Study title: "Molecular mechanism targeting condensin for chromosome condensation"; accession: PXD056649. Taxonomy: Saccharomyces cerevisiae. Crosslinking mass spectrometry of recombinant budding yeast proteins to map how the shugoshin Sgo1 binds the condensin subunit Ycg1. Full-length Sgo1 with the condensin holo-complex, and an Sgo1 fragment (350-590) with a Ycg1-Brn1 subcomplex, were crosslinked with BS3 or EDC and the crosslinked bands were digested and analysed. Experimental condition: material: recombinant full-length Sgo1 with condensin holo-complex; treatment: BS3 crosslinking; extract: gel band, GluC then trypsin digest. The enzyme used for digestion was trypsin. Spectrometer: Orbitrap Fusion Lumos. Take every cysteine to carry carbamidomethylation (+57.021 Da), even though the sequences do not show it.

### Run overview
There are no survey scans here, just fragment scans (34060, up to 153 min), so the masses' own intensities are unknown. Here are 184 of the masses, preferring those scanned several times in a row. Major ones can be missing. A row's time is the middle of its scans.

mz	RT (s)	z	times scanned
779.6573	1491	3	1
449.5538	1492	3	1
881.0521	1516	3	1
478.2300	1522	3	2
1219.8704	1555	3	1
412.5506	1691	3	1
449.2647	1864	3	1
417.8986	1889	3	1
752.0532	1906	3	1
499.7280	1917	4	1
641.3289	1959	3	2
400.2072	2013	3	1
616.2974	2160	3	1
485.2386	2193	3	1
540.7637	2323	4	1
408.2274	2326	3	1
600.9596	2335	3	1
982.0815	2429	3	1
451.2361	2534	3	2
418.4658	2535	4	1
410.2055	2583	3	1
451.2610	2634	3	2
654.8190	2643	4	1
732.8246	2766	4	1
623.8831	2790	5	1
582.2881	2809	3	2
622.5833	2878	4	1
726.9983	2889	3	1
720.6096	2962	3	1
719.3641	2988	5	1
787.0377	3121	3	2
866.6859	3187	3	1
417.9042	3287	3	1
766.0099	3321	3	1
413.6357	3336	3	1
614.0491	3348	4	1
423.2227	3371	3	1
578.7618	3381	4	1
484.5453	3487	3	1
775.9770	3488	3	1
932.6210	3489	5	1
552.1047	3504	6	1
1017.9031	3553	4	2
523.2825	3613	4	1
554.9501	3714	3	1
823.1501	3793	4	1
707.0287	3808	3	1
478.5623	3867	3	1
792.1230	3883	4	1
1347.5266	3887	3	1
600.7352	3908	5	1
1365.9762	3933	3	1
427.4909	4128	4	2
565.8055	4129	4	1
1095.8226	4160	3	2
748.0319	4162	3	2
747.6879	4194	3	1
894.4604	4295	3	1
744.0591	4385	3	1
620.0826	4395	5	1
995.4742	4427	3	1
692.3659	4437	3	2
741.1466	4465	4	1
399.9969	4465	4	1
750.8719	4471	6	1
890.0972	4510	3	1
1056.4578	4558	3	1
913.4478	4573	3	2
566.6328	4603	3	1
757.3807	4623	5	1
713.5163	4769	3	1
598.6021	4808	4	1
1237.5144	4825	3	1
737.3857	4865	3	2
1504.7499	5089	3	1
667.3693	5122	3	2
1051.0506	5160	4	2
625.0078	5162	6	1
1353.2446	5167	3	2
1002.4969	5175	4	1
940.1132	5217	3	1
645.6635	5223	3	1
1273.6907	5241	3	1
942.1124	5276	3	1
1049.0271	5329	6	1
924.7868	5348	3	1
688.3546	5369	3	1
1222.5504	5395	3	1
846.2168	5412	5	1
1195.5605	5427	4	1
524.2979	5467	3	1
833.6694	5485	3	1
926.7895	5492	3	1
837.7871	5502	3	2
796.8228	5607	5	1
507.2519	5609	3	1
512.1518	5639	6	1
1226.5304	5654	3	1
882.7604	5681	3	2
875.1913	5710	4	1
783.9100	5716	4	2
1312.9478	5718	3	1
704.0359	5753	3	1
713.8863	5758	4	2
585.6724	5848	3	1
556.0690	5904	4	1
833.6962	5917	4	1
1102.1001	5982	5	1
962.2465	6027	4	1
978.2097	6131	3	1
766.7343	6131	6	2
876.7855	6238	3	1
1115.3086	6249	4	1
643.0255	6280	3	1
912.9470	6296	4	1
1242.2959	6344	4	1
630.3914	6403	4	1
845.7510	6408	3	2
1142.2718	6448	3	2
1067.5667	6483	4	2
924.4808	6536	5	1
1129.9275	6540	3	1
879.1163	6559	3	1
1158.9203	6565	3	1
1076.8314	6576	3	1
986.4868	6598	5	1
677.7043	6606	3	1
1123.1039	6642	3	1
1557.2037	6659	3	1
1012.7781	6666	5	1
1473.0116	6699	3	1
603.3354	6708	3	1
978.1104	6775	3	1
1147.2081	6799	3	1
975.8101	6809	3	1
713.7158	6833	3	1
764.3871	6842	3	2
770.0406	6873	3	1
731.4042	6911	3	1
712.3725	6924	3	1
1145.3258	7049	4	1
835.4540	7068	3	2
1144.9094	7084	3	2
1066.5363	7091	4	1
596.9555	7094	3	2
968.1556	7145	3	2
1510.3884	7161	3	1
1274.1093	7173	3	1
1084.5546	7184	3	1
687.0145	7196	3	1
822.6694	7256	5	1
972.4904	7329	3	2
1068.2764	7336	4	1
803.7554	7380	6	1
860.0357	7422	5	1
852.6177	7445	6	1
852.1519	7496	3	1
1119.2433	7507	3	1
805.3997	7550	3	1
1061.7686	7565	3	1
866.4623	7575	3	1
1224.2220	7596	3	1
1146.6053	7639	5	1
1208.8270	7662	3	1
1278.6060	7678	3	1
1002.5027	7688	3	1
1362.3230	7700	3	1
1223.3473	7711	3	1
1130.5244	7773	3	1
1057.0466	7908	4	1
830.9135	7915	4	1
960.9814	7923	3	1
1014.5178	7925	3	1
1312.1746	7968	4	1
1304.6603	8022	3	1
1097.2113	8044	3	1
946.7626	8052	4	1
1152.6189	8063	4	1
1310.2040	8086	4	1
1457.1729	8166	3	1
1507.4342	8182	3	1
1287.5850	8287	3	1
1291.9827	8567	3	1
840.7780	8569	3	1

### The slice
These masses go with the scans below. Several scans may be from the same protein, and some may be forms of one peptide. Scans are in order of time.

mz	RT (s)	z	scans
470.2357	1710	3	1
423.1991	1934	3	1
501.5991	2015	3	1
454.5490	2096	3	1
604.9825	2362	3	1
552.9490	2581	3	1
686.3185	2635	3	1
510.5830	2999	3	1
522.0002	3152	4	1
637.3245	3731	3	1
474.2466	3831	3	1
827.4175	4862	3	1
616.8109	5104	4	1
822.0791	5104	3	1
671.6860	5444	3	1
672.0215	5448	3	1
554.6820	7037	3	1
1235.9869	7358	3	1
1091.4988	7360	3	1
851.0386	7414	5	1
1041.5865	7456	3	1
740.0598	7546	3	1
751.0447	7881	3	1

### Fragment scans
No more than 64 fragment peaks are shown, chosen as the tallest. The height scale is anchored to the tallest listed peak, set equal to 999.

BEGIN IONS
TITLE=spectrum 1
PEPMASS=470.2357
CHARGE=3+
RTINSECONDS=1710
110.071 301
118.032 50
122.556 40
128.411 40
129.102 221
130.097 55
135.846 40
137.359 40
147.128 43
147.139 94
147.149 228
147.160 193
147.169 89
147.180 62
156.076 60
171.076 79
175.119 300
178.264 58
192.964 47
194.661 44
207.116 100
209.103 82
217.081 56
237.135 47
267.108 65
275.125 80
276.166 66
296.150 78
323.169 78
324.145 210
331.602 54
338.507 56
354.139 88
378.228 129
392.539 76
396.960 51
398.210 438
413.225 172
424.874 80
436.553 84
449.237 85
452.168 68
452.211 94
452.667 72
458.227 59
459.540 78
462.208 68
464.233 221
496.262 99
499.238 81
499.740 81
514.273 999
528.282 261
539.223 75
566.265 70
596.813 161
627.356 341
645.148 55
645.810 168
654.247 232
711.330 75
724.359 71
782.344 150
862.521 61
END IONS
Assignments: 175.119: y1 +R, 276.166: y2 +T, 413.225: y3 +H, 207.116: y3++, 514.273: y4 +T, 627.356: y5 +I, 378.228: y6++ +K, 528.282: y9++ +AND, 596.813: y10++ +H, 398.210: y10+++, 436.553: y11+++ +D, 217.081: b2 +TD, 354.139: b3 +H, 539.223: b5 +AN, 654.247: b6 +D, 782.344: b7 +K, 496.262: y4-H2O, 645.810: y11-NH3++, 464.233: prec-H2O+++, 209.103: int HA, 110.071: imm H
Proposed sequence: TDHANDKITHTR
P(correct): 99%
Competing matches: n/a
Source protein: Transcriptional regulatory protein TOD6 (TOD6, P34219)

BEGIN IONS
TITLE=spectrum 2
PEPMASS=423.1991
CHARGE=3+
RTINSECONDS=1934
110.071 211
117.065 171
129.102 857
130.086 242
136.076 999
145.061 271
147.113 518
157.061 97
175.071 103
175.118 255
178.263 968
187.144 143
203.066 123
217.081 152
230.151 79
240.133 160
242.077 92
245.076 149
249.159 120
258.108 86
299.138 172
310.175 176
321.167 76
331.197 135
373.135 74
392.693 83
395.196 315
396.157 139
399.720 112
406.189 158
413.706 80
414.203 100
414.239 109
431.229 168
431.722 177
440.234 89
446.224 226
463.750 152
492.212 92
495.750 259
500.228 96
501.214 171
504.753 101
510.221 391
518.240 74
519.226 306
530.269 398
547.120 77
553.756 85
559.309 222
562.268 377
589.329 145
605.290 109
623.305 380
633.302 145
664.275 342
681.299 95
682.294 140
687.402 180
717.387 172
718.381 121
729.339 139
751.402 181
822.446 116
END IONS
Assignments: 147.113: y1 +K, 395.196: y3 +TM(+15.99), 510.221: y4 +D, 623.305: y5 +I, 751.402: y6 +K, 440.234: y7++ +Q, 504.753: y8++ +E, 562.268: y9++ +D, 145.061: b2 +GS, 129.102: y1-H2O, 130.086: y1-NH3, 230.151: y2-CH4SO, 331.197: y3-CH4SO, 446.224: y4-CH4SO, 492.212: y4-H2O, 559.309: y5-CH4SO, 605.290: y5-H2O, 687.402: y6-CH4SO, 431.229: y7-H2O++, 431.722: y7-NH3++, 495.750: y8-H2O++, 530.269: y9-CH4SO++, 553.756: y9-NH3++, 242.077: b3-H2O, 117.065: a2, 373.135: int DEQ
Proposed sequence: GSDEQKIDTM(+15.99)K
P(correct): 99%
Competing matches: n/a
Source protein: Coatomer subunit beta (SEC26, P41810)

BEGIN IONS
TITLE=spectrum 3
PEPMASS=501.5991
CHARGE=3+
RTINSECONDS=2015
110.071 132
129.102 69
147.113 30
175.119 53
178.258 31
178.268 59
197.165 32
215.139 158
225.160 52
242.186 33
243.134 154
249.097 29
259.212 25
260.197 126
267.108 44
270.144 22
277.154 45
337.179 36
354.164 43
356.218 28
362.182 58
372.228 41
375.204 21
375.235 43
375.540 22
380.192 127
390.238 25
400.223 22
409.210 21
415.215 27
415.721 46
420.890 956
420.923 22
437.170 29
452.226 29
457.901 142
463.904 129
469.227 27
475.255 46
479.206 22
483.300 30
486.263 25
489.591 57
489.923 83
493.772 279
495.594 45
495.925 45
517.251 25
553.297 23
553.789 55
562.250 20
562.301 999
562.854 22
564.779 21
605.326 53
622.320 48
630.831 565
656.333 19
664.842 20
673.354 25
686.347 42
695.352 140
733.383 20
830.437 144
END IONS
Assignments: 175.119: y1 +R, 375.235: y3 +IS, 605.326: y5 +TE, 733.383: y6 +Q, 830.437: y7 +P, 415.721: y7++, 493.772: y8++ +R, 562.301: y9++ +H, 375.204: y9+++, 630.831: y10++ +H, 420.890: y10+++, 695.352: y11++ +E, 463.904: y11+++, 243.134: b2 +LE, 380.192: b3 +H, 517.251: b4 +H, 673.354: b5 +R, 337.179: b5++, 564.779: b9++, 664.842: b11++ +IS, 486.263: y4-H2O, 553.297: y9-H2O++, 553.789: y9-NH3++, 622.320: y10-NH3++, 686.347: y11-H2O++, 362.182: b3-H2O, 215.139: a2, 495.594: prec-H2O+++, 495.925: prec-NH3+++, 249.097: int EH-H2O, 267.108: int EH, 110.071: imm H, 375.540: y9+++ isotope
Proposed sequence: LEHHRPQTEISR
P(correct): 99%
Competing matches: n/a
Source protein: Phosphatidylinositol 4-kinase STT4 (STT4, P37297)

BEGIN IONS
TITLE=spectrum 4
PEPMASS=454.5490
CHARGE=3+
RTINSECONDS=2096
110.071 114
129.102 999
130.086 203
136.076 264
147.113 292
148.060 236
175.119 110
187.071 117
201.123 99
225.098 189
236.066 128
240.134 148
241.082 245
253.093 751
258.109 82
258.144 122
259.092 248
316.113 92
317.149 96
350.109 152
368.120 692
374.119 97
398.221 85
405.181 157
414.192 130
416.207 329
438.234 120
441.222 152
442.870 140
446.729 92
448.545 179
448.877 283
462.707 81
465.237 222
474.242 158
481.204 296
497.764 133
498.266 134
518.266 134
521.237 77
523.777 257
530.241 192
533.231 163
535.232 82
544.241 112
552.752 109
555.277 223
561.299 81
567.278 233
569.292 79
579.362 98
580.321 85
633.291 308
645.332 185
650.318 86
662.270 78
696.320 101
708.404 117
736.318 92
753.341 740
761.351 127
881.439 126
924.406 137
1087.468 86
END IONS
Assignments: 147.113: y1 +K, 438.234: y3 +YQ, 567.278: y4 +E, 696.320: y5 +E, 753.341: y6 +G, 881.439: y7 +K, 441.222: y7++, 497.764: y8++ +L, 555.277: y9++ +D, 416.207: y10+++ +H, 253.093: b2 +DH, 368.120: b3 +D, 481.204: b4 +L, 924.406: b8, 462.707: b8++, 1087.468: b9 +Y, 544.241: b9++, 129.102: y1-H2O, 130.086: y1-NH3, 258.144: y2-NH3, 736.318: y6-NH3, 350.109: b3-H2O, 535.232: b9-H2O++, 225.098: a2, 448.545: prec-H2O+++, 448.877: prec-NH3+++, 187.071: int GE, 241.082: int EE-H2O, 259.092: int EE, 316.113: int GEE, 110.071: imm H, 136.076: imm Y, 498.266: y8++ isotope
Proposed sequence: DHDLKGEEYQK
P(correct): 99%
Competing matches: n/a
Source protein: Phosphatidylinositol 4-kinase STT4 (STT4, P37297)

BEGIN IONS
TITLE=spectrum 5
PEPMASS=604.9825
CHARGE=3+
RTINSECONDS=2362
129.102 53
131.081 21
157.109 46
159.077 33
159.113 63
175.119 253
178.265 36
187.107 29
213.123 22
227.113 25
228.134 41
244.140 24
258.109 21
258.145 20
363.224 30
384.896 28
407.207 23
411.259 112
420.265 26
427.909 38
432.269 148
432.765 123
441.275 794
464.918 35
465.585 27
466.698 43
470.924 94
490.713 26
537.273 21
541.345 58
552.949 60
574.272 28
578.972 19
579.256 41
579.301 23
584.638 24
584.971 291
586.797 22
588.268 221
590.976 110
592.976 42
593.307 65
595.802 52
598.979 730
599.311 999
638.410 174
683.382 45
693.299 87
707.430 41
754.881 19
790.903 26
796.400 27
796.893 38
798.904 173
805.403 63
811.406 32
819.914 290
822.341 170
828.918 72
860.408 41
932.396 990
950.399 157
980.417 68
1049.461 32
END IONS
Assignments: 175.119: y1 +R, 638.410: y5, 441.275: y7++ +SR, 187.107: b2 +SV, 932.396: b8, 466.698: b8++, 588.268: b10++ +SR, 819.914: b14++, 157.109: y1-H2O, 432.269: y7-H2O++, 432.765: y7-NH3++, 754.881: y12-NH3++, 805.403: y13-NH3++, 811.406: b14-NH3++, 159.113: a2, 598.979: prec-H2O+++, 599.311: prec-NH3+++, 244.140: int SR
Proposed sequence: SVTDEERDSRPPIRR
P(correct): 85%
Competing matches: something unlisted (confidence 15%)
Source protein: Coatomer subunit beta (SEC26, P41810)

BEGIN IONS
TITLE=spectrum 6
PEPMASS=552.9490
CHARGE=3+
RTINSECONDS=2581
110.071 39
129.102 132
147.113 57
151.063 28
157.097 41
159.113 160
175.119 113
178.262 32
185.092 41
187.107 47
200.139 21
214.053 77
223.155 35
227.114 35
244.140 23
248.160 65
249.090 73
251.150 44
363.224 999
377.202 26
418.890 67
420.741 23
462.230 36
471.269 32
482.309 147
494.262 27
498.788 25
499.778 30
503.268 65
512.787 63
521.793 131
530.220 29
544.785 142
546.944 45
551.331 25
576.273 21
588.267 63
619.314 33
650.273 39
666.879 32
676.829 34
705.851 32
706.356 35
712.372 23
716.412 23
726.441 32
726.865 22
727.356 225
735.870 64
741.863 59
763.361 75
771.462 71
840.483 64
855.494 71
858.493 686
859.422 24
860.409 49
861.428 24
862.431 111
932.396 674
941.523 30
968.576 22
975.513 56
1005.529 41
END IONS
Compared with scan 5, this peptide measures about 156.10 Da lighter. Shared peaks include that scan's b2, b8, b10++ and y1. Shifted by that mass, divided by the ion's charge: that scan's b14++ to 741.863 (b13++ here), y5 to 482.309 (y4 here), y7++ to 363.224 (y6++ here).
Assignments: 175.119: y1 +R, 482.309: y4 +PPI, 363.224: y6++ +SR, 420.741: y7++ +D, 498.788: y8++ +R, 735.870: y12++, 187.107: b2 +SV, 932.396: b8, 588.267: b10++ +SR, 741.863: b13++ +PPI, 619.314: y10-NH3++, 676.829: y11-NH3++, 726.865: y12-H2O++, 727.356: y12-NH3++, 159.113: a2, 546.944: prec-H2O+++, 244.140: int SR, 530.220: int DEER
Proposed sequence: SVTDEERDSRPPIR
P(correct): 90%
Competing matches: n/a
Source protein: Coatomer subunit beta (SEC26, P41810)

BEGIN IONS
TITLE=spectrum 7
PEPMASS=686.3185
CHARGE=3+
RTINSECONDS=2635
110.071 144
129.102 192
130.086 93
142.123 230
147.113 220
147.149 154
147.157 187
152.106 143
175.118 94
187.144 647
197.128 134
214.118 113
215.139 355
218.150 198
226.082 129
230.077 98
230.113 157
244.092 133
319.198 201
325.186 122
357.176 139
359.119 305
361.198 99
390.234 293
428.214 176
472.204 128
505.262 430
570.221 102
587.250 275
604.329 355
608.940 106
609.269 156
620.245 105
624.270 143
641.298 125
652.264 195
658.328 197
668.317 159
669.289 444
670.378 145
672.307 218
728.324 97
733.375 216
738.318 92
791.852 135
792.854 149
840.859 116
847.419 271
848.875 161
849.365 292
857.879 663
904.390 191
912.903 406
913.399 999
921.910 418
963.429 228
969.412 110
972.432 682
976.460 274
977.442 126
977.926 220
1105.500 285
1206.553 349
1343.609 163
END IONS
Assignments: 147.113: y1 +K, 218.150: y2 +A, 319.198: y3 +T, 390.234: y4 +A, 505.262: y5 +D, 604.329: y6 +V, 733.375: y7 +E, 847.419: y8 +N, 976.460: y9 +E, 1105.500: y10 +E, 1206.553: y11 +T, 1343.609: y12 +H, 672.307: y12++, 857.879: y15++ +NQE, 921.910: y16++ +Q, 972.432: y17++ +T, 215.139: b2 +LT, 129.102: y1-H2O, 130.086: y1-NH3, 791.852: y14-H2O++, 848.875: y15-H2O++, 849.365: y15-NH3++, 912.903: y16-H2O++, 913.399: y16-NH3++, 963.429: y17-H2O++, 197.128: b2-H2O, 325.186: b3-H2O, 187.144: a2, 226.082: int EN-H2O, 230.113: int TQ, 244.092: int EN, 472.204: int ENEV, 110.071: imm H
Proposed sequence: LTQNQEHTEENEVDATAK
P(correct): 99%
Competing matches: n/a
Source protein: Coatomer subunit beta (SEC26, P41810)

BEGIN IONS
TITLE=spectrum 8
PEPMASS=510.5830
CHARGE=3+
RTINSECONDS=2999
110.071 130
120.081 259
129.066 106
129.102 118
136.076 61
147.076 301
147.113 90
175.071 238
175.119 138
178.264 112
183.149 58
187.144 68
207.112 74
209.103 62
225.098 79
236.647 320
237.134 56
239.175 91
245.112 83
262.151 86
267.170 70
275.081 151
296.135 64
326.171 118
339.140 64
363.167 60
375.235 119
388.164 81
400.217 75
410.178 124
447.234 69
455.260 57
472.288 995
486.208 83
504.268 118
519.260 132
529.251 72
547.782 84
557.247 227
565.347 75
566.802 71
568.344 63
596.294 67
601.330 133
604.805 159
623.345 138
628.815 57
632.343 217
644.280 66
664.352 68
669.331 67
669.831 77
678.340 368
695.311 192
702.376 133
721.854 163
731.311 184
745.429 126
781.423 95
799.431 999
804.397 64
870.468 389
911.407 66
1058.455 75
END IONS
Assignments: 175.119: y1 +R, 262.151: y2 +S, 375.235: y3 +I, 472.288: y4 +P, 236.647: y4++, 601.330: y5 +E, 702.376: y6 +T, 799.431: y7 +P, 400.217: y7++, 870.468: y8 +A, 504.268: y9++ +H, 547.782: y10++ +S, 604.805: y11++ +N, 678.340: y12++ +F, 721.854: y13++ +S, 175.071: b2 +SS, 731.311: b7, 1058.455: b10 +PTE, 455.260: y4-NH3, 781.423: y7-H2O, 596.294: y11-NH3++, 669.331: y12-H2O++, 669.831: y12-NH3++, 911.407: b9-H2O, 147.076: a2, 209.103: int HA, 225.098: int SH, 296.135: int SHA, 339.140: int NSH, 410.178: int NSHA, 486.208: int FNSH, 110.071: imm H, 120.081: imm F
Proposed sequence: SSFNSHAPTEPISR
P(correct): 99%
Competing matches: n/a
Source protein: Transcriptional regulatory protein TOD6 (TOD6, P34219)

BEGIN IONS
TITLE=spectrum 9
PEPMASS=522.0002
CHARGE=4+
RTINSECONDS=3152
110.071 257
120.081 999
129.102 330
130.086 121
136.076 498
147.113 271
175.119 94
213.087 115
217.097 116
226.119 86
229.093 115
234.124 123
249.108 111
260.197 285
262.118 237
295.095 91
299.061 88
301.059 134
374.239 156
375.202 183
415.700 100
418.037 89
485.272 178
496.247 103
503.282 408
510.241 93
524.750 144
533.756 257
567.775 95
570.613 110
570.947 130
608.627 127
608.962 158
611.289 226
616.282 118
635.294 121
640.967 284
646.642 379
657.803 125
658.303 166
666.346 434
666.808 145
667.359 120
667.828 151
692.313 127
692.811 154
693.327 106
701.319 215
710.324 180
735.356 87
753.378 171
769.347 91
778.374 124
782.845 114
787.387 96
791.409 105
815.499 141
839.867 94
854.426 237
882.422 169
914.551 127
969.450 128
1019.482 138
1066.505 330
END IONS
Assignments: 147.113: y1 +K, 260.197: y2 +I, 374.239: y3 +N, 503.282: y4 +E, 666.346: y5 +Y, 753.378: y6 +S, 854.426: y7 +T, 969.450: y8 +D, 1066.505: y9 +P, 533.756: y9++, 570.613: y14+++, 608.627: y15+++ +N, 646.642: y16+++ +N, 262.118: b2 +FN, 882.422: b7, 1019.482: b8 +H, 510.241: b8++, 616.282: b10++ +PD, 666.808: b11++ +T, 710.324: b12++ +S, 129.102: y1-H2O, 130.086: y1-NH3, 485.272: y4-H2O, 524.750: y9-H2O++, 778.374: y13-NH3++, 657.803: b11-H2O++, 701.319: b12-H2O++, 782.845: b13-H2O++, 234.124: a2, 213.087: int PD, 229.093: int NN, 110.071: imm H, 120.081: imm F, 136.076: imm Y, 570.947: y14+++ isotope, 608.962: y15+++ isotope, 658.303: b11-H2O++ isotope
Proposed sequence: FNNHQQLHPDTSYENIK
P(correct): 99%
Competing matches: n/a
Source protein: Arrestin-related trafficking adapter 3 (ALY2, P47029)

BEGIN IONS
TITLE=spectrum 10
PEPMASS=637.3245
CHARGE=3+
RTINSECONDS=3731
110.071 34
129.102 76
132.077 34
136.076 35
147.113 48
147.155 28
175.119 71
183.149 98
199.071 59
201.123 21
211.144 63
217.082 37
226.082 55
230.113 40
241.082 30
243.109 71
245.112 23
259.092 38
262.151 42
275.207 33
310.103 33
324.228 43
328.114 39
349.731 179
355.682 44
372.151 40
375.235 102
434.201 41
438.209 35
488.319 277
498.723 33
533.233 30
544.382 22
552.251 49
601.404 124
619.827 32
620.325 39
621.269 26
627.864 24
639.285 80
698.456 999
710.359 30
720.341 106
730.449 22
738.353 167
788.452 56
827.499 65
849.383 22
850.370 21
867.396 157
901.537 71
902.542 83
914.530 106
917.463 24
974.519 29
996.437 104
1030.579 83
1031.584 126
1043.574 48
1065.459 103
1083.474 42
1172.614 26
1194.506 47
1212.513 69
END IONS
Assignments: 175.119: y1 +R, 262.151: y2 +S, 375.235: y3 +I, 488.319: y4 +I, 601.404: y5 +I, 698.456: y6 +P, 349.731: y6++, 827.499: y7 +E, 914.530: y8 +S, 1043.574: y9 +E, 1172.614: y10 +E, 230.113: b2 +TQ, 438.209: b4 +AH, 552.251: b5 +N, 639.285: b6 +S, 738.353: b7 +V, 867.396: b8 +E, 434.201: b8++, 996.437: b9 +E, 498.723: b9++, 1083.474: b10 +S, 1212.513: b11 +E, 621.269: b6-H2O, 720.341: b7-H2O, 849.383: b8-H2O, 850.370: b8-NH3, 1065.459: b10-H2O, 533.233: b10-H2O++, 1194.506: b11-H2O, 710.359: a7, 183.149: int PI-CO, 199.071: int ES-H2O, 201.123: int IS, 211.144: int PI, 217.082: int ES, 241.082: int EE-H2O, 259.092: int EE, 324.228: int PII, 110.071: imm H
Proposed sequence: TQAHNSVEESEPIIISR
P(correct): 99%
Competing matches: n/a
Source protein: Arrestin-related trafficking adapter 3 (ALY2, P47029)

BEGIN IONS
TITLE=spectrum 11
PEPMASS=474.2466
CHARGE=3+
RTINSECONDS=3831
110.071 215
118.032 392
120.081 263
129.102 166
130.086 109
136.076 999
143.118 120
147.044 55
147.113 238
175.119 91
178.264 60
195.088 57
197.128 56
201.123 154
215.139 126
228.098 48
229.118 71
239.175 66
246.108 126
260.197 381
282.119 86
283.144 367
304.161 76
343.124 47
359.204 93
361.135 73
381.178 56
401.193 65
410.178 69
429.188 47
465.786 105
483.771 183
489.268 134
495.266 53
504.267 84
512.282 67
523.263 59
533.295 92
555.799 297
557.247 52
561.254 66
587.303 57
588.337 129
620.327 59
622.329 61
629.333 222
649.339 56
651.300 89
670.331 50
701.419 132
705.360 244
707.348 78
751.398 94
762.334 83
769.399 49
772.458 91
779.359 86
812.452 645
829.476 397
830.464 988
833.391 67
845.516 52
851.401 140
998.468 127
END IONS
Assignments: 147.113: y1 +K, 260.197: y2 +L, 489.268: y4 +ND, 588.337: y5 +V, 701.419: y6 +L, 772.458: y7 +A, 829.476: y8 +G, 483.771: y9++ +H, 512.282: y10++ +G, 555.799: y11++ +S, 629.333: y12++ +F, 833.391: b8, 129.102: y1-H2O, 130.086: y1-NH3, 812.452: y8-NH3, 620.327: y12-H2O++, 283.144: a2, 195.088: int GH, 201.123: int DL-CO, 229.118: int DL, 282.119: int SGH, 429.188: int FSGH, 110.071: imm H, 120.081: imm F, 136.076: imm Y
Proposed sequence: YFSGHGALVNDLK
P(correct): 99%
Competing matches: n/a
Source protein: COMPASS component SWD2 (SWD2, P36104)

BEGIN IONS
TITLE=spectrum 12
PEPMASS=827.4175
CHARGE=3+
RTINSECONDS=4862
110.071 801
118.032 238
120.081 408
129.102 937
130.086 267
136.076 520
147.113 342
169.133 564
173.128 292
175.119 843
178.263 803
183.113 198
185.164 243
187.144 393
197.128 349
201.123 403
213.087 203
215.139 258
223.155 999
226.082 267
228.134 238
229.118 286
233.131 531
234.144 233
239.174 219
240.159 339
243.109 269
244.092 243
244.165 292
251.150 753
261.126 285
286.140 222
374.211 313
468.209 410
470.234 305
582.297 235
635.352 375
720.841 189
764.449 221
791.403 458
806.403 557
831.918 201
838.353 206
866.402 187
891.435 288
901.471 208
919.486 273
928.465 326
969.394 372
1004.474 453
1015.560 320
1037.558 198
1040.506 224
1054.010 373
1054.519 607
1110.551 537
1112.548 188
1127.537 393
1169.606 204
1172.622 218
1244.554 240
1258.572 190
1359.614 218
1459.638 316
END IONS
Assignments: 175.119: y1 +R, 791.403: y6, 928.465: y7 +H, 1169.606: y9 +LQ, 831.918: y13++, 1004.474: y16++ +CNA, 1054.010: y17++ +V, 1110.551: y18++ +L, 261.126: b2 +M(+15.99)I, 374.211: b3 +L, 197.128: b2-CH4SO, 233.131: a2, 110.071: imm H, 136.076: imm Y, 1054.519: y17++ isotope
Proposed sequence: M(+15.99)ILVCNAIQHDLQHPNEYIR
P(correct): 85%
Competing matches: something unlisted (confidence 15%)
Source protein: Coatomer subunit beta (SEC26, P41810)

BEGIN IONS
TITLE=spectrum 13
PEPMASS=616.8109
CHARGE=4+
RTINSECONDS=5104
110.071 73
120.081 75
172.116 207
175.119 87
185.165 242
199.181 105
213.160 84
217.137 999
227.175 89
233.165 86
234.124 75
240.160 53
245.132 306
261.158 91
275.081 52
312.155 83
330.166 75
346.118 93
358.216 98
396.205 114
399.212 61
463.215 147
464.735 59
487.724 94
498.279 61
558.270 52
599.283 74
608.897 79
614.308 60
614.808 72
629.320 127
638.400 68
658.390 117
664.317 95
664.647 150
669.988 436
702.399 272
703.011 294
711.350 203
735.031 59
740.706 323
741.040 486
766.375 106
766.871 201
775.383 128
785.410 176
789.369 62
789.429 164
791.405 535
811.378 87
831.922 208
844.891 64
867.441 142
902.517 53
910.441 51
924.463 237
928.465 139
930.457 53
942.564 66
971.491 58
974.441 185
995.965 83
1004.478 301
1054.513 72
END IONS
Compared with scan 12, the neutral mass is about 16.02 Da lighter. The peaks in common include that scan's y1, y6, y7, y13++ and y16++.
Assignments: 175.119: y1 +R, 791.405: y6, 396.205: y6++, 928.465: y7 +H, 464.735: y7++, 711.350: y11++, 775.383: y12++ +Q, 831.922: y13++ +I, 867.441: y14++ +A, 924.463: y15++ +N, 1004.478: y16++ +C, 669.988: y16+++, 703.011: y17+++ +V, 740.706: y18+++ +L, 245.132: b2 +MI, 358.216: b3 +L, 766.375: y12-H2O++, 766.871: y12-NH3++, 995.965: y16-NH3++, 217.137: a2, 185.165: int LV-CO, 199.181: int IL-CO, 213.160: int LV, 227.175: int IL, 275.081: int CN, 346.118: int CNA, 110.071: imm H, 741.040: y18+++ isotope
Proposed sequence: MILVCNAIQHDLQHPNEYIR
P(correct): 99%
Competing matches: n/a
Source protein: Coatomer subunit beta (SEC26, P41810)

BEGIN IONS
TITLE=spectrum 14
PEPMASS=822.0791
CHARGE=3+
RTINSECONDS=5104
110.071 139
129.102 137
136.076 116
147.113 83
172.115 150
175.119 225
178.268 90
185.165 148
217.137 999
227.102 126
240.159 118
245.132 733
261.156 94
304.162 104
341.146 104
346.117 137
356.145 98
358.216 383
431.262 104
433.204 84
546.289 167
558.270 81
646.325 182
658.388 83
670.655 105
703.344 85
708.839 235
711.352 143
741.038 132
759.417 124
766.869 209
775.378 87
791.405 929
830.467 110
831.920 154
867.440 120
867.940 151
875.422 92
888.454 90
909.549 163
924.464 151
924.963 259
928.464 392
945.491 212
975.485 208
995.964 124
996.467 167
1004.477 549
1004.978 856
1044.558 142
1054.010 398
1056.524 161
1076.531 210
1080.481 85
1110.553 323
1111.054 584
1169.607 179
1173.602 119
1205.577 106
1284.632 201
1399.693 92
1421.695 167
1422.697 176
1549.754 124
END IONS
Same neutral mass as scan 13, at another charge and at about the same time. The peaks in common include scan 13's y6, y7, y11++, y12++, y13++, y14++, y15++ and y16++.
Assignments: 175.119: y1 +R, 791.405: y6, 928.464: y7 +H, 1056.524: y8 +Q, 1169.607: y9 +L, 1284.632: y10 +D, 1421.695: y11 +H, 711.352: y11++, 1549.754: y12 +Q, 775.378: y12++, 831.920: y13++ +I, 867.440: y14++ +A, 924.464: y15++ +N, 1004.477: y16++ +C, 1054.010: y17++ +V, 1110.553: y18++ +L, 245.132: b2 +MI, 358.216: b3 +L, 766.869: y12-NH3++, 995.964: y16-NH3++, 217.137: a2, 341.146: int PNE, 346.117: int CNA, 110.071: imm H, 136.076: imm Y, 867.940: y14++ isotope, 924.963: y15++ isotope, 996.467: y16-NH3++ isotope, 1004.978: y16++ isotope, 1111.054: y18++ isotope, 1422.697: y11 isotope
Proposed sequence: MILVCNAIQHDLQHPNEYIR
P(correct): 99%
Competing matches: n/a
Source protein: Coatomer subunit beta (SEC26, P41810)

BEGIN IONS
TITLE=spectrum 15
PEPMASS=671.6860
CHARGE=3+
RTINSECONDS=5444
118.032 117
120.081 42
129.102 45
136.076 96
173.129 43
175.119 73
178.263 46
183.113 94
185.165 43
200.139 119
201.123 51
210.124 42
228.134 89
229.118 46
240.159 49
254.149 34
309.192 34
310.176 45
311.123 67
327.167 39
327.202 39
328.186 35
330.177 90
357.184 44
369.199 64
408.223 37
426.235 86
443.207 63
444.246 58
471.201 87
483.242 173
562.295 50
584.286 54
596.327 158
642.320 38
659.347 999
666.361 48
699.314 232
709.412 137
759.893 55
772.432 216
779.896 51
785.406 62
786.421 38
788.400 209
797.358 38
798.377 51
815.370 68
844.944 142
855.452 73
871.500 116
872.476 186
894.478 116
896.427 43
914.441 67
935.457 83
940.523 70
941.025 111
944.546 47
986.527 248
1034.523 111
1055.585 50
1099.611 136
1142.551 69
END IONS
Assignments: 175.119: y1 +R, 562.295: y5, 659.347: y6 +P, 330.177: y6++, 772.432: y7 +L, 871.500: y8 +V, 986.527: y9 +D, 1099.611: y10 +I, 785.406: y15++, 201.123: b2 +VT, 444.246: b5 +ATA, 815.370: b9, 914.441: b10 +V, 1142.551: b12 +ID, 642.320: y6-NH3, 183.113: b2-H2O, 254.149: b3-H2O, 426.235: b5-H2O, 797.358: b9-H2O, 896.427: b10-H2O, 173.129: a2, 229.118: int ID, 327.167: int TAPG, 328.186: int VID, 471.201: int PGCGV, 584.286: int PGCGVI
Proposed sequence: VTATAPGCGVIDVLPNSVSR
P(correct): 99%
Competing matches: n/a
Source protein: Phosphatidylinositol 4-kinase STT4 (STT4, P37297)

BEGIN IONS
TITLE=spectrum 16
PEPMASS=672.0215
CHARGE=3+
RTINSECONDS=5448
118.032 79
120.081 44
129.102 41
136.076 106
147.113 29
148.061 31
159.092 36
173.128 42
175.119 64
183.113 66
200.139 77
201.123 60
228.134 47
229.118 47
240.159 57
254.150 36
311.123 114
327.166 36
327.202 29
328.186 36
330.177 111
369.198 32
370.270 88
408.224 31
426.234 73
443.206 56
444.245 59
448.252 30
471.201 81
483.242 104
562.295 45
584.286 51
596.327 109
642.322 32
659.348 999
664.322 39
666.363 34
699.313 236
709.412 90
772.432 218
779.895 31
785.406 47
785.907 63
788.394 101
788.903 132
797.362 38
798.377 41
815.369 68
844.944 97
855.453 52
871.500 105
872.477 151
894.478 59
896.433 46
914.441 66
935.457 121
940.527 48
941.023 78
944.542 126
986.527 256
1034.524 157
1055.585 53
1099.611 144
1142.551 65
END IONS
Assignments: 175.119: y1 +R, 448.252: y4 +SVS, 562.295: y5 +N, 659.348: y6 +P, 330.177: y6++, 772.432: y7 +L, 871.500: y8 +V, 986.527: y9 +D, 1099.611: y10 +I, 785.406: y15++, 201.123: b2 +VT, 444.245: b5 +ATA, 815.369: b9, 914.441: b10 +V, 1142.551: b12 +ID, 642.322: y6-NH3, 183.113: b2-H2O, 254.150: b3-H2O, 426.234: b5-H2O, 797.362: b9-H2O, 896.433: b10-H2O, 173.128: a2, 229.118: int ID, 327.166: int TAPG, 328.186: int VID, 471.201: int PGCGV, 584.286: int PGCGVI, 785.907: y15++ isotope
Proposed sequence: VTATAPGCGVIDVLPNSVSR with an M+1 precursor
P(correct): 99%
Competing matches: n/a
Source protein: Phosphatidylinositol 4-kinase STT4 (STT4, P37297)

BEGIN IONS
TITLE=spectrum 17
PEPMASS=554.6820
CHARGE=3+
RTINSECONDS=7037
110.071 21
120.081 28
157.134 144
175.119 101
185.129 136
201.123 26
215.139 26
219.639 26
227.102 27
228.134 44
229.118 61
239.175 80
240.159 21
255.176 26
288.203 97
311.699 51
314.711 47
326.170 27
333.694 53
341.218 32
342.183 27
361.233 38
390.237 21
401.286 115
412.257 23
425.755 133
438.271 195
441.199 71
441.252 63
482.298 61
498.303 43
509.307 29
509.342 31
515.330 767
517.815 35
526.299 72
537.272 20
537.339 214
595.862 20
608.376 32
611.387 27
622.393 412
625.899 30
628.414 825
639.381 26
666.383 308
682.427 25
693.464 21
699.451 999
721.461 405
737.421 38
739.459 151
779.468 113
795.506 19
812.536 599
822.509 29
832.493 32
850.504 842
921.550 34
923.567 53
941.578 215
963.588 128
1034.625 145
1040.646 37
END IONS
Assignments: no ion series assigned
Proposed sequence: none found

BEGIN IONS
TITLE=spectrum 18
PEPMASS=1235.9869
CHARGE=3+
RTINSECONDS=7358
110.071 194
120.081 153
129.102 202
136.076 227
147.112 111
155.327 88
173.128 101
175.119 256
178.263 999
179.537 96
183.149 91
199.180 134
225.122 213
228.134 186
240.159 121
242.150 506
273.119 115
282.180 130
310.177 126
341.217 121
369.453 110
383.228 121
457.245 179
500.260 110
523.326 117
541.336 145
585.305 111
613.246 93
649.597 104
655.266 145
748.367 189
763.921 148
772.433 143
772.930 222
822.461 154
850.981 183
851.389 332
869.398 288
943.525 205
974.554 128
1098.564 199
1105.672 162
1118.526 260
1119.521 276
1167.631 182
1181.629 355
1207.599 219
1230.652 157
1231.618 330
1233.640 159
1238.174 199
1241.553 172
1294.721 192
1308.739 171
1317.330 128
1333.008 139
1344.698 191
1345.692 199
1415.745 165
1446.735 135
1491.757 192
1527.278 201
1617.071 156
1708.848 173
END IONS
Assignments: 147.112: y1 +K, 310.177: y2 +Y, 457.245: y3 +F, 585.305: y4 +Q, 748.367: y5 +Y, 1118.526: y8 +NQQ, 1231.618: y9 +L, 1344.698: y10 +L, 1491.757: y11 +F, 242.150: b2 +LQ, 341.217: b3 +V, 541.336: b5 +SL, 772.930: b14++, 822.461: b15++ +V, 850.981: b16++ +G, 943.525: b18++ +AN, 1181.629: b22++, 1238.174: b23++ +L, 1294.721: b24++ +L, 1415.745: b26++ +NQ, 129.102: y1-H2O, 225.122: b2-NH3, 523.326: b5-H2O, 974.554: b9-NH3, 763.921: b14-H2O++, 228.134: int QV, 110.071: imm H, 120.081: imm F, 136.076: imm Y, 1119.521: y8 isotope, 1345.692: y10 isotope
Proposed sequence: LQVSLISHLLN(+0.98)TSHVGANLSEFLLNQQYQFYK
P(correct): 40%
Competing matches: something unlisted (confidence 60%)
Source protein: Phosphatidylinositol 4-kinase STT4 (STT4, P37297), if the peptide is right

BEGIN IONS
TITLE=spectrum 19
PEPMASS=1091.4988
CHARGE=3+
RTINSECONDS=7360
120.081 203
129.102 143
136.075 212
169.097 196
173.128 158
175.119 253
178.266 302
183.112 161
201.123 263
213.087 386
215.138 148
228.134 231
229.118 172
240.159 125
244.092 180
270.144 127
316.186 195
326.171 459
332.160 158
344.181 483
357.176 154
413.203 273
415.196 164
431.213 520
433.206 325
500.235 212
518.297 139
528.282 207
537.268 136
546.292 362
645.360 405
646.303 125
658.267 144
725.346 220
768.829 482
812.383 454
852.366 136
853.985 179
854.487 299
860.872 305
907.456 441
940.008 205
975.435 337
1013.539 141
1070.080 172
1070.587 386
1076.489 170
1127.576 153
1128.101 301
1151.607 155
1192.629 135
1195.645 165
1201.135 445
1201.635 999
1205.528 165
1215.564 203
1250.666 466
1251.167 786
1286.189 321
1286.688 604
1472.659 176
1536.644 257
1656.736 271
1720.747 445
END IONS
Assignments: 537.268: y4, 725.346: y6 +ST, 812.383: y7 +S, 975.435: y8 +Y, 1076.489: y9 +T, 1205.528: y10 +E, 1536.644: y13 +PSM(+15.99), 768.829: y13++, 1720.747: y15 +PS, 860.872: y15++, 344.181: b3 +(+42.01)-TSL, 431.213: b4 +S, 646.303: b6 +SQ, 129.102: y1-H2O, 1472.659: y13-CH4SO, 1656.736: y15-CH4SO, 852.366: y15-NH3++, 213.087: b2-H2O, 326.171: b3-H2O, 413.203: b4-H2O, 500.235: b5-H2O, 316.186: a3, 332.160: int PAY, 433.206: int PAYT, 546.292: int PAYTL, 645.360: int PAYTLV, 120.081: imm F, 136.075: imm Y
Proposed sequence: (+42.01)-TSLSSQPAYTLVFDPSPSM(+15.99)ETYSSTDFQK
P(correct): 90%
Competing matches: n/a
Source protein: Coatomer subunit beta (SEC26, P41810)

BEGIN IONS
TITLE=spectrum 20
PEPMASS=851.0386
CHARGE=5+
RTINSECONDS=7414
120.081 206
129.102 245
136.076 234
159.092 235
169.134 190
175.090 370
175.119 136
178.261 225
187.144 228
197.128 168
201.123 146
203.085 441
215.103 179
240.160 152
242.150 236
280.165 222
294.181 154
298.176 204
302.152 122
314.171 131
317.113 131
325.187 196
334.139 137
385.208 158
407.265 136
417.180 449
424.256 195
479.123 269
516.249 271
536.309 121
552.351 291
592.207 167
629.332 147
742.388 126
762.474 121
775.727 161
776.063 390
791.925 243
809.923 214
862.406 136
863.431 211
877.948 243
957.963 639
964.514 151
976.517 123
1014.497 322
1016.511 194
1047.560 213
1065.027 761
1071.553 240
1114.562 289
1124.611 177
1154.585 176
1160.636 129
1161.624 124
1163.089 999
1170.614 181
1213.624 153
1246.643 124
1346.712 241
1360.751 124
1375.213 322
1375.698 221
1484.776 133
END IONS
Assignments: 294.181: y2 +FK, 407.265: y3 +L, 536.309: y4 +E, 762.474: y6 +LL, 1161.624: y9 +FHD, 1346.712: y11 +GQ, 742.388: y12++ +H, 791.925: y13++ +V, 877.948: y15++ +GD, 957.963: y16++ +C, 1014.497: y17++ +I, 1065.027: y18++ +T, 1114.562: y19++ +V, 1163.089: y20++ +P, 775.727: y20+++, 203.085: b2 +MA, 302.152: b3 +V, 417.180: b4 +D, 516.249: b5 +V, 629.332: b6 +L, 129.102: y1-H2O, 1154.585: y20-NH3++, 1375.698: b25-H2O++, 175.090: a2, 169.134: int VP-CO, 197.128: int VP, 201.123: int VT, 215.103: int VD, 242.150: int LQ, 280.165: int PVT-H2O, 298.176: int PVT, 314.171: int VDV, 325.187: int PIN, 385.208: int AVDV, 424.256: int PINV, 120.081: imm F, 776.063: y20+++ isotope
Proposed sequence: MAVDVLQFEENVKPINVPVTICGDVHGQFHDLLELFK
P(correct): 99%
Competing matches: n/a
Source protein: Serine/threonine-protein phosphatase PP2A-1 catalytic subunit (PPH21, P23594) (or a close relative)

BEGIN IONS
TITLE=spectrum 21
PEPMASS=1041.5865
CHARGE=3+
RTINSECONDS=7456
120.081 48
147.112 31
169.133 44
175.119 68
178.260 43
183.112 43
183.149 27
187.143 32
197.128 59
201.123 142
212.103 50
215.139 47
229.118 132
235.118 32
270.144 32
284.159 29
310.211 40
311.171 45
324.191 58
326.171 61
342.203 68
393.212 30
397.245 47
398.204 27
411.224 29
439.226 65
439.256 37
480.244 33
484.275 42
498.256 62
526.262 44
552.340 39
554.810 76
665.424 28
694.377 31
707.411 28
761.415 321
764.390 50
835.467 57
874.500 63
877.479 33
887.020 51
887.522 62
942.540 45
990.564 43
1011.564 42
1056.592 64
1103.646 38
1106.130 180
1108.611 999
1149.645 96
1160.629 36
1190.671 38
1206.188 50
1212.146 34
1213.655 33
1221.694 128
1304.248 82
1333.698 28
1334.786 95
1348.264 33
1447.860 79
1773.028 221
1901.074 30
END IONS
Assignments: 175.119: y1 +R, 761.415: y7, 874.500: y8 +L, 1011.564: y9 +H, 1108.611: y10 +P, 554.810: y10++, 1221.694: y11 +I, 1334.786: y12 +L, 1447.860: y13 +I, 1773.028: y16 +PLD, 887.020: y16++, 1901.074: y17 +Q, 1106.130: y20++ +PNV, 1149.645: y21++ +S, 1206.188: y22++ +L, 1304.248: y24++ +PV, 229.118: b2 +EV, 342.203: b3 +L, 942.540: y17-NH3++, 324.191: b3-H2O, 411.224: b4-H2O, 498.256: b5-H2O, 694.377: b7-H2O, 1333.698: b13-NH3, 201.123: a2, 169.133: int PV-CO, 187.143: int LT-CO, 197.128: int PV, 212.103: int PN, 215.139: int LT, 235.118: int PH, 284.159: int SPV, 310.211: int PVL, 311.171: int PNV, 326.171: int PLD, 397.245: int SPVL, 398.204: int SPNV, 439.256: int PLDI, 552.340: int PLDIL, 665.424: int PLDILI, 887.522: y16++ isotope
Proposed sequence: EVLSSPVLSPNVQPLDILIPHLPSTSLTR
P(correct): 99%
Competing matches: n/a
Source protein: Arrestin-related trafficking adapter 3 (ALY2, P47029)

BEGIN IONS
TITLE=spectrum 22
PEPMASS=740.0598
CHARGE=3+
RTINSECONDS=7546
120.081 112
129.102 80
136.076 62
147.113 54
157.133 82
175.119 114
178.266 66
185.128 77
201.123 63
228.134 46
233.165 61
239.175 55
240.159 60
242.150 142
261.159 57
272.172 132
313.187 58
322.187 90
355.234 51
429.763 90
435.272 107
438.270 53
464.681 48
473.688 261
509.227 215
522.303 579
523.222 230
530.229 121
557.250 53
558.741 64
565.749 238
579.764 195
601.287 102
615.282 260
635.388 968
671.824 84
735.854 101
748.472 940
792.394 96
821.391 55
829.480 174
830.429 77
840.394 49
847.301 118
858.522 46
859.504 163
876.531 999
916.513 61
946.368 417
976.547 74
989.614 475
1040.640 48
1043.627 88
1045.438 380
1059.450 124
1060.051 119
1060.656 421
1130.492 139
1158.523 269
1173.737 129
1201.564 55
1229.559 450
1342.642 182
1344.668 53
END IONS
Assignments: 175.119: y1 +R, 322.187: y2 +F, 435.272: y3 +L, 522.303: y4 +S, 635.388: y5 +I, 748.472: y6 +L, 876.531: y7 +Q, 989.614: y8 +L, 1060.656: y9 +A, 1173.737: y10 +L, 916.513: y15++, 1060.051: y18++ +GDD, 946.368: b8, 473.688: b8++, 1045.438: b9 +V, 523.222: b9++, 1158.523: b10 +L, 579.764: b10++, 1229.559: b11 +A, 615.282: b11++, 1342.642: b12 +L, 671.824: b12++, 735.854: b13++ +Q, 792.394: b14++ +L, 858.522: y7-H2O, 859.504: y7-NH3, 429.763: y7-H2O++, 1043.627: y9-NH3, 464.681: b8-H2O++, 129.102: a2, 1201.564: a11, 157.133: int LA-CO, 185.128: int LA, 201.123: int IS, 233.165: int LF-CO, 242.150: int LQ, 261.159: int LF, 313.187: int ALQ, 355.234: int LQL, 120.081: imm F
Proposed sequence: VGDDCRQDVLALQLISLFR
P(correct): 99%
Competing matches: n/a
Source protein: Phosphatidylinositol 4-kinase STT4 (STT4, P37297)

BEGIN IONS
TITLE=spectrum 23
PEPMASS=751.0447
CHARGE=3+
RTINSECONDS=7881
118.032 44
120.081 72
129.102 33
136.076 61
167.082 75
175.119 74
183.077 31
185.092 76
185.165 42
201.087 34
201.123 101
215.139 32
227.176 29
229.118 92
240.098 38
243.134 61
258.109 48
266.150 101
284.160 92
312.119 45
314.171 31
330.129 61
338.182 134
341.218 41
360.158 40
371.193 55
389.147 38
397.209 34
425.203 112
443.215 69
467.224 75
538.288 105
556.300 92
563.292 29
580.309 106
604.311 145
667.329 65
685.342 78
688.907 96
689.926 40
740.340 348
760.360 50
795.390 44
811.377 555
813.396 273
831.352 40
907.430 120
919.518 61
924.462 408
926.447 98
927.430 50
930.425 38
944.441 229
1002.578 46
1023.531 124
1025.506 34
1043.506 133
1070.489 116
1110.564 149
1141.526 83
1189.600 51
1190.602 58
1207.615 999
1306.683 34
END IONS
Assignments: 175.119: y1 +R, 338.182: y2 +Y, 467.224: y3 +E, 580.309: y4 +L, 740.340: y5 +C, 811.377: y6 +A, 924.462: y7 +L, 1023.531: y8 +V, 1110.564: y9 +S, 1207.615: y10 +P, 604.311: y10++, 1306.683: y11 +V, 201.087: b2 +EA, 330.129: b3 +E, 443.215: b4 +L, 556.300: b5 +L, 685.342: b6 +E, 813.396: b7 +Q, 944.441: b8 +M, 1043.506: b9 +V, 907.430: y7-NH3, 1189.600: y10-H2O, 183.077: b2-H2O, 312.119: b3-H2O, 425.203: b4-H2O, 538.288: b5-H2O, 667.329: b6-H2O, 795.390: b7-H2O, 167.082: int PS-H2O, 185.092: int PS, 215.139: int EL-CO, 227.176: int LL, 240.098: int EQ-H2O, 243.134: int EL, 258.109: int EQ, 266.150: int VPS-H2O, 284.160: int VPS, 314.171: int AEL, 371.193: int LEQ, 389.147: int EQM, 136.076: imm Y, 1190.602: y10-H2O isotope
Proposed sequence: EAELLEQMVPSVLACLEYR with an M+1 precursor
P(correct): 99%
Competing matches: n/a
Source protein: Coatomer subunit beta (SEC26, P41810)

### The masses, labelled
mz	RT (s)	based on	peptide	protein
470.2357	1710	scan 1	TDHANDKITHTR	TOD6
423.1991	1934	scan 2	GSDEQKIDTM(+15.99)K	SEC26
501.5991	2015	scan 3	LEHHRPQTEISR	STT4
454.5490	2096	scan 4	DHDLKGEEYQK	STT4
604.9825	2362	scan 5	SVTDEERDSRPPIRR	SEC26
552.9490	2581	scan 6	SVTDEERDSRPPIR	SEC26
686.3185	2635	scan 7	LTQNQEHTEENEVDATAK	SEC26
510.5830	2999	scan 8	SSFNSHAPTEPISR	TOD6
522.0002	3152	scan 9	FNNHQQLHPDTSYENIK	ALY2
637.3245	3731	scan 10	TQAHNSVEESEPIIISR	ALY2
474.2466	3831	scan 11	YFSGHGALVNDLK	SWD2
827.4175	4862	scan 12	M(+15.99)ILVCNAIQHDLQHPNEYIR	SEC26
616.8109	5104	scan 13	MILVCNAIQHDLQHPNEYIR	SEC26
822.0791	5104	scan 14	MILVCNAIQHDLQHPNEYIR	SEC26
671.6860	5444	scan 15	VTATAPGCGVIDVLPNSVSR	STT4
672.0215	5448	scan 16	VTATAPGCGVIDVLPNSVSR with an M+1 precursor	STT4
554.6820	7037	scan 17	unassigned	-
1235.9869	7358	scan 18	LQVSLISHLLN(+0.98)TSHVGANLSEFLLNQQYQFYK (only a guess)	STT4, if the peptide is right
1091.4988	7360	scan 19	(+42.01)-TSLSSQPAYTLVFDPSPSM(+15.99)ETYSSTDFQK	SEC26
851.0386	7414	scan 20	MAVDVLQFEENVKPINVPVTICGDVHGQFHDLLELFK	PPH21 (or a close relative)
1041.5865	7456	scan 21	EVLSSPVLSPNVQPLDILIPHLPSTSLTR	ALY2
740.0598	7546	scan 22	VGDDCRQDVLALQLISLFR	STT4
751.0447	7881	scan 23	EAELLEQMVPSVLACLEYR with an M+1 precursor	SEC26

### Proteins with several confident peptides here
- Scans 1 and 8: 2 peptides of Transcriptional regulatory protein TOD6 (TOD6, P34219). These scans cover residues 317-330 and 371-382 of its 525 residues.
- Scans 2, 5, 6, 7, 12, 13, 14, 19 and 23: 7 peptides of Coatomer subunit beta (SEC26, P41810). These scans cover residues 2-30, 35-45, 100-119, 131-149, 497-514 and 540-554 of its 973 residues.
- Scans 3, 4, 15, 16 and 22: 4 peptides of Phosphatidylinositol 4-kinase STT4 (STT4, P37297). These scans cover residues 649-660, 1157-1167, 1648-1666 and 1683-1702 of its 1900 residues. Scan 18 may belong here too.
- Scans 9, 10 and 21: 3 peptides of Arrestin-related trafficking adapter 3 (ALY2, P47029). These scans cover residues 342-358, 476-492 and 578-606 of its 1046 residues.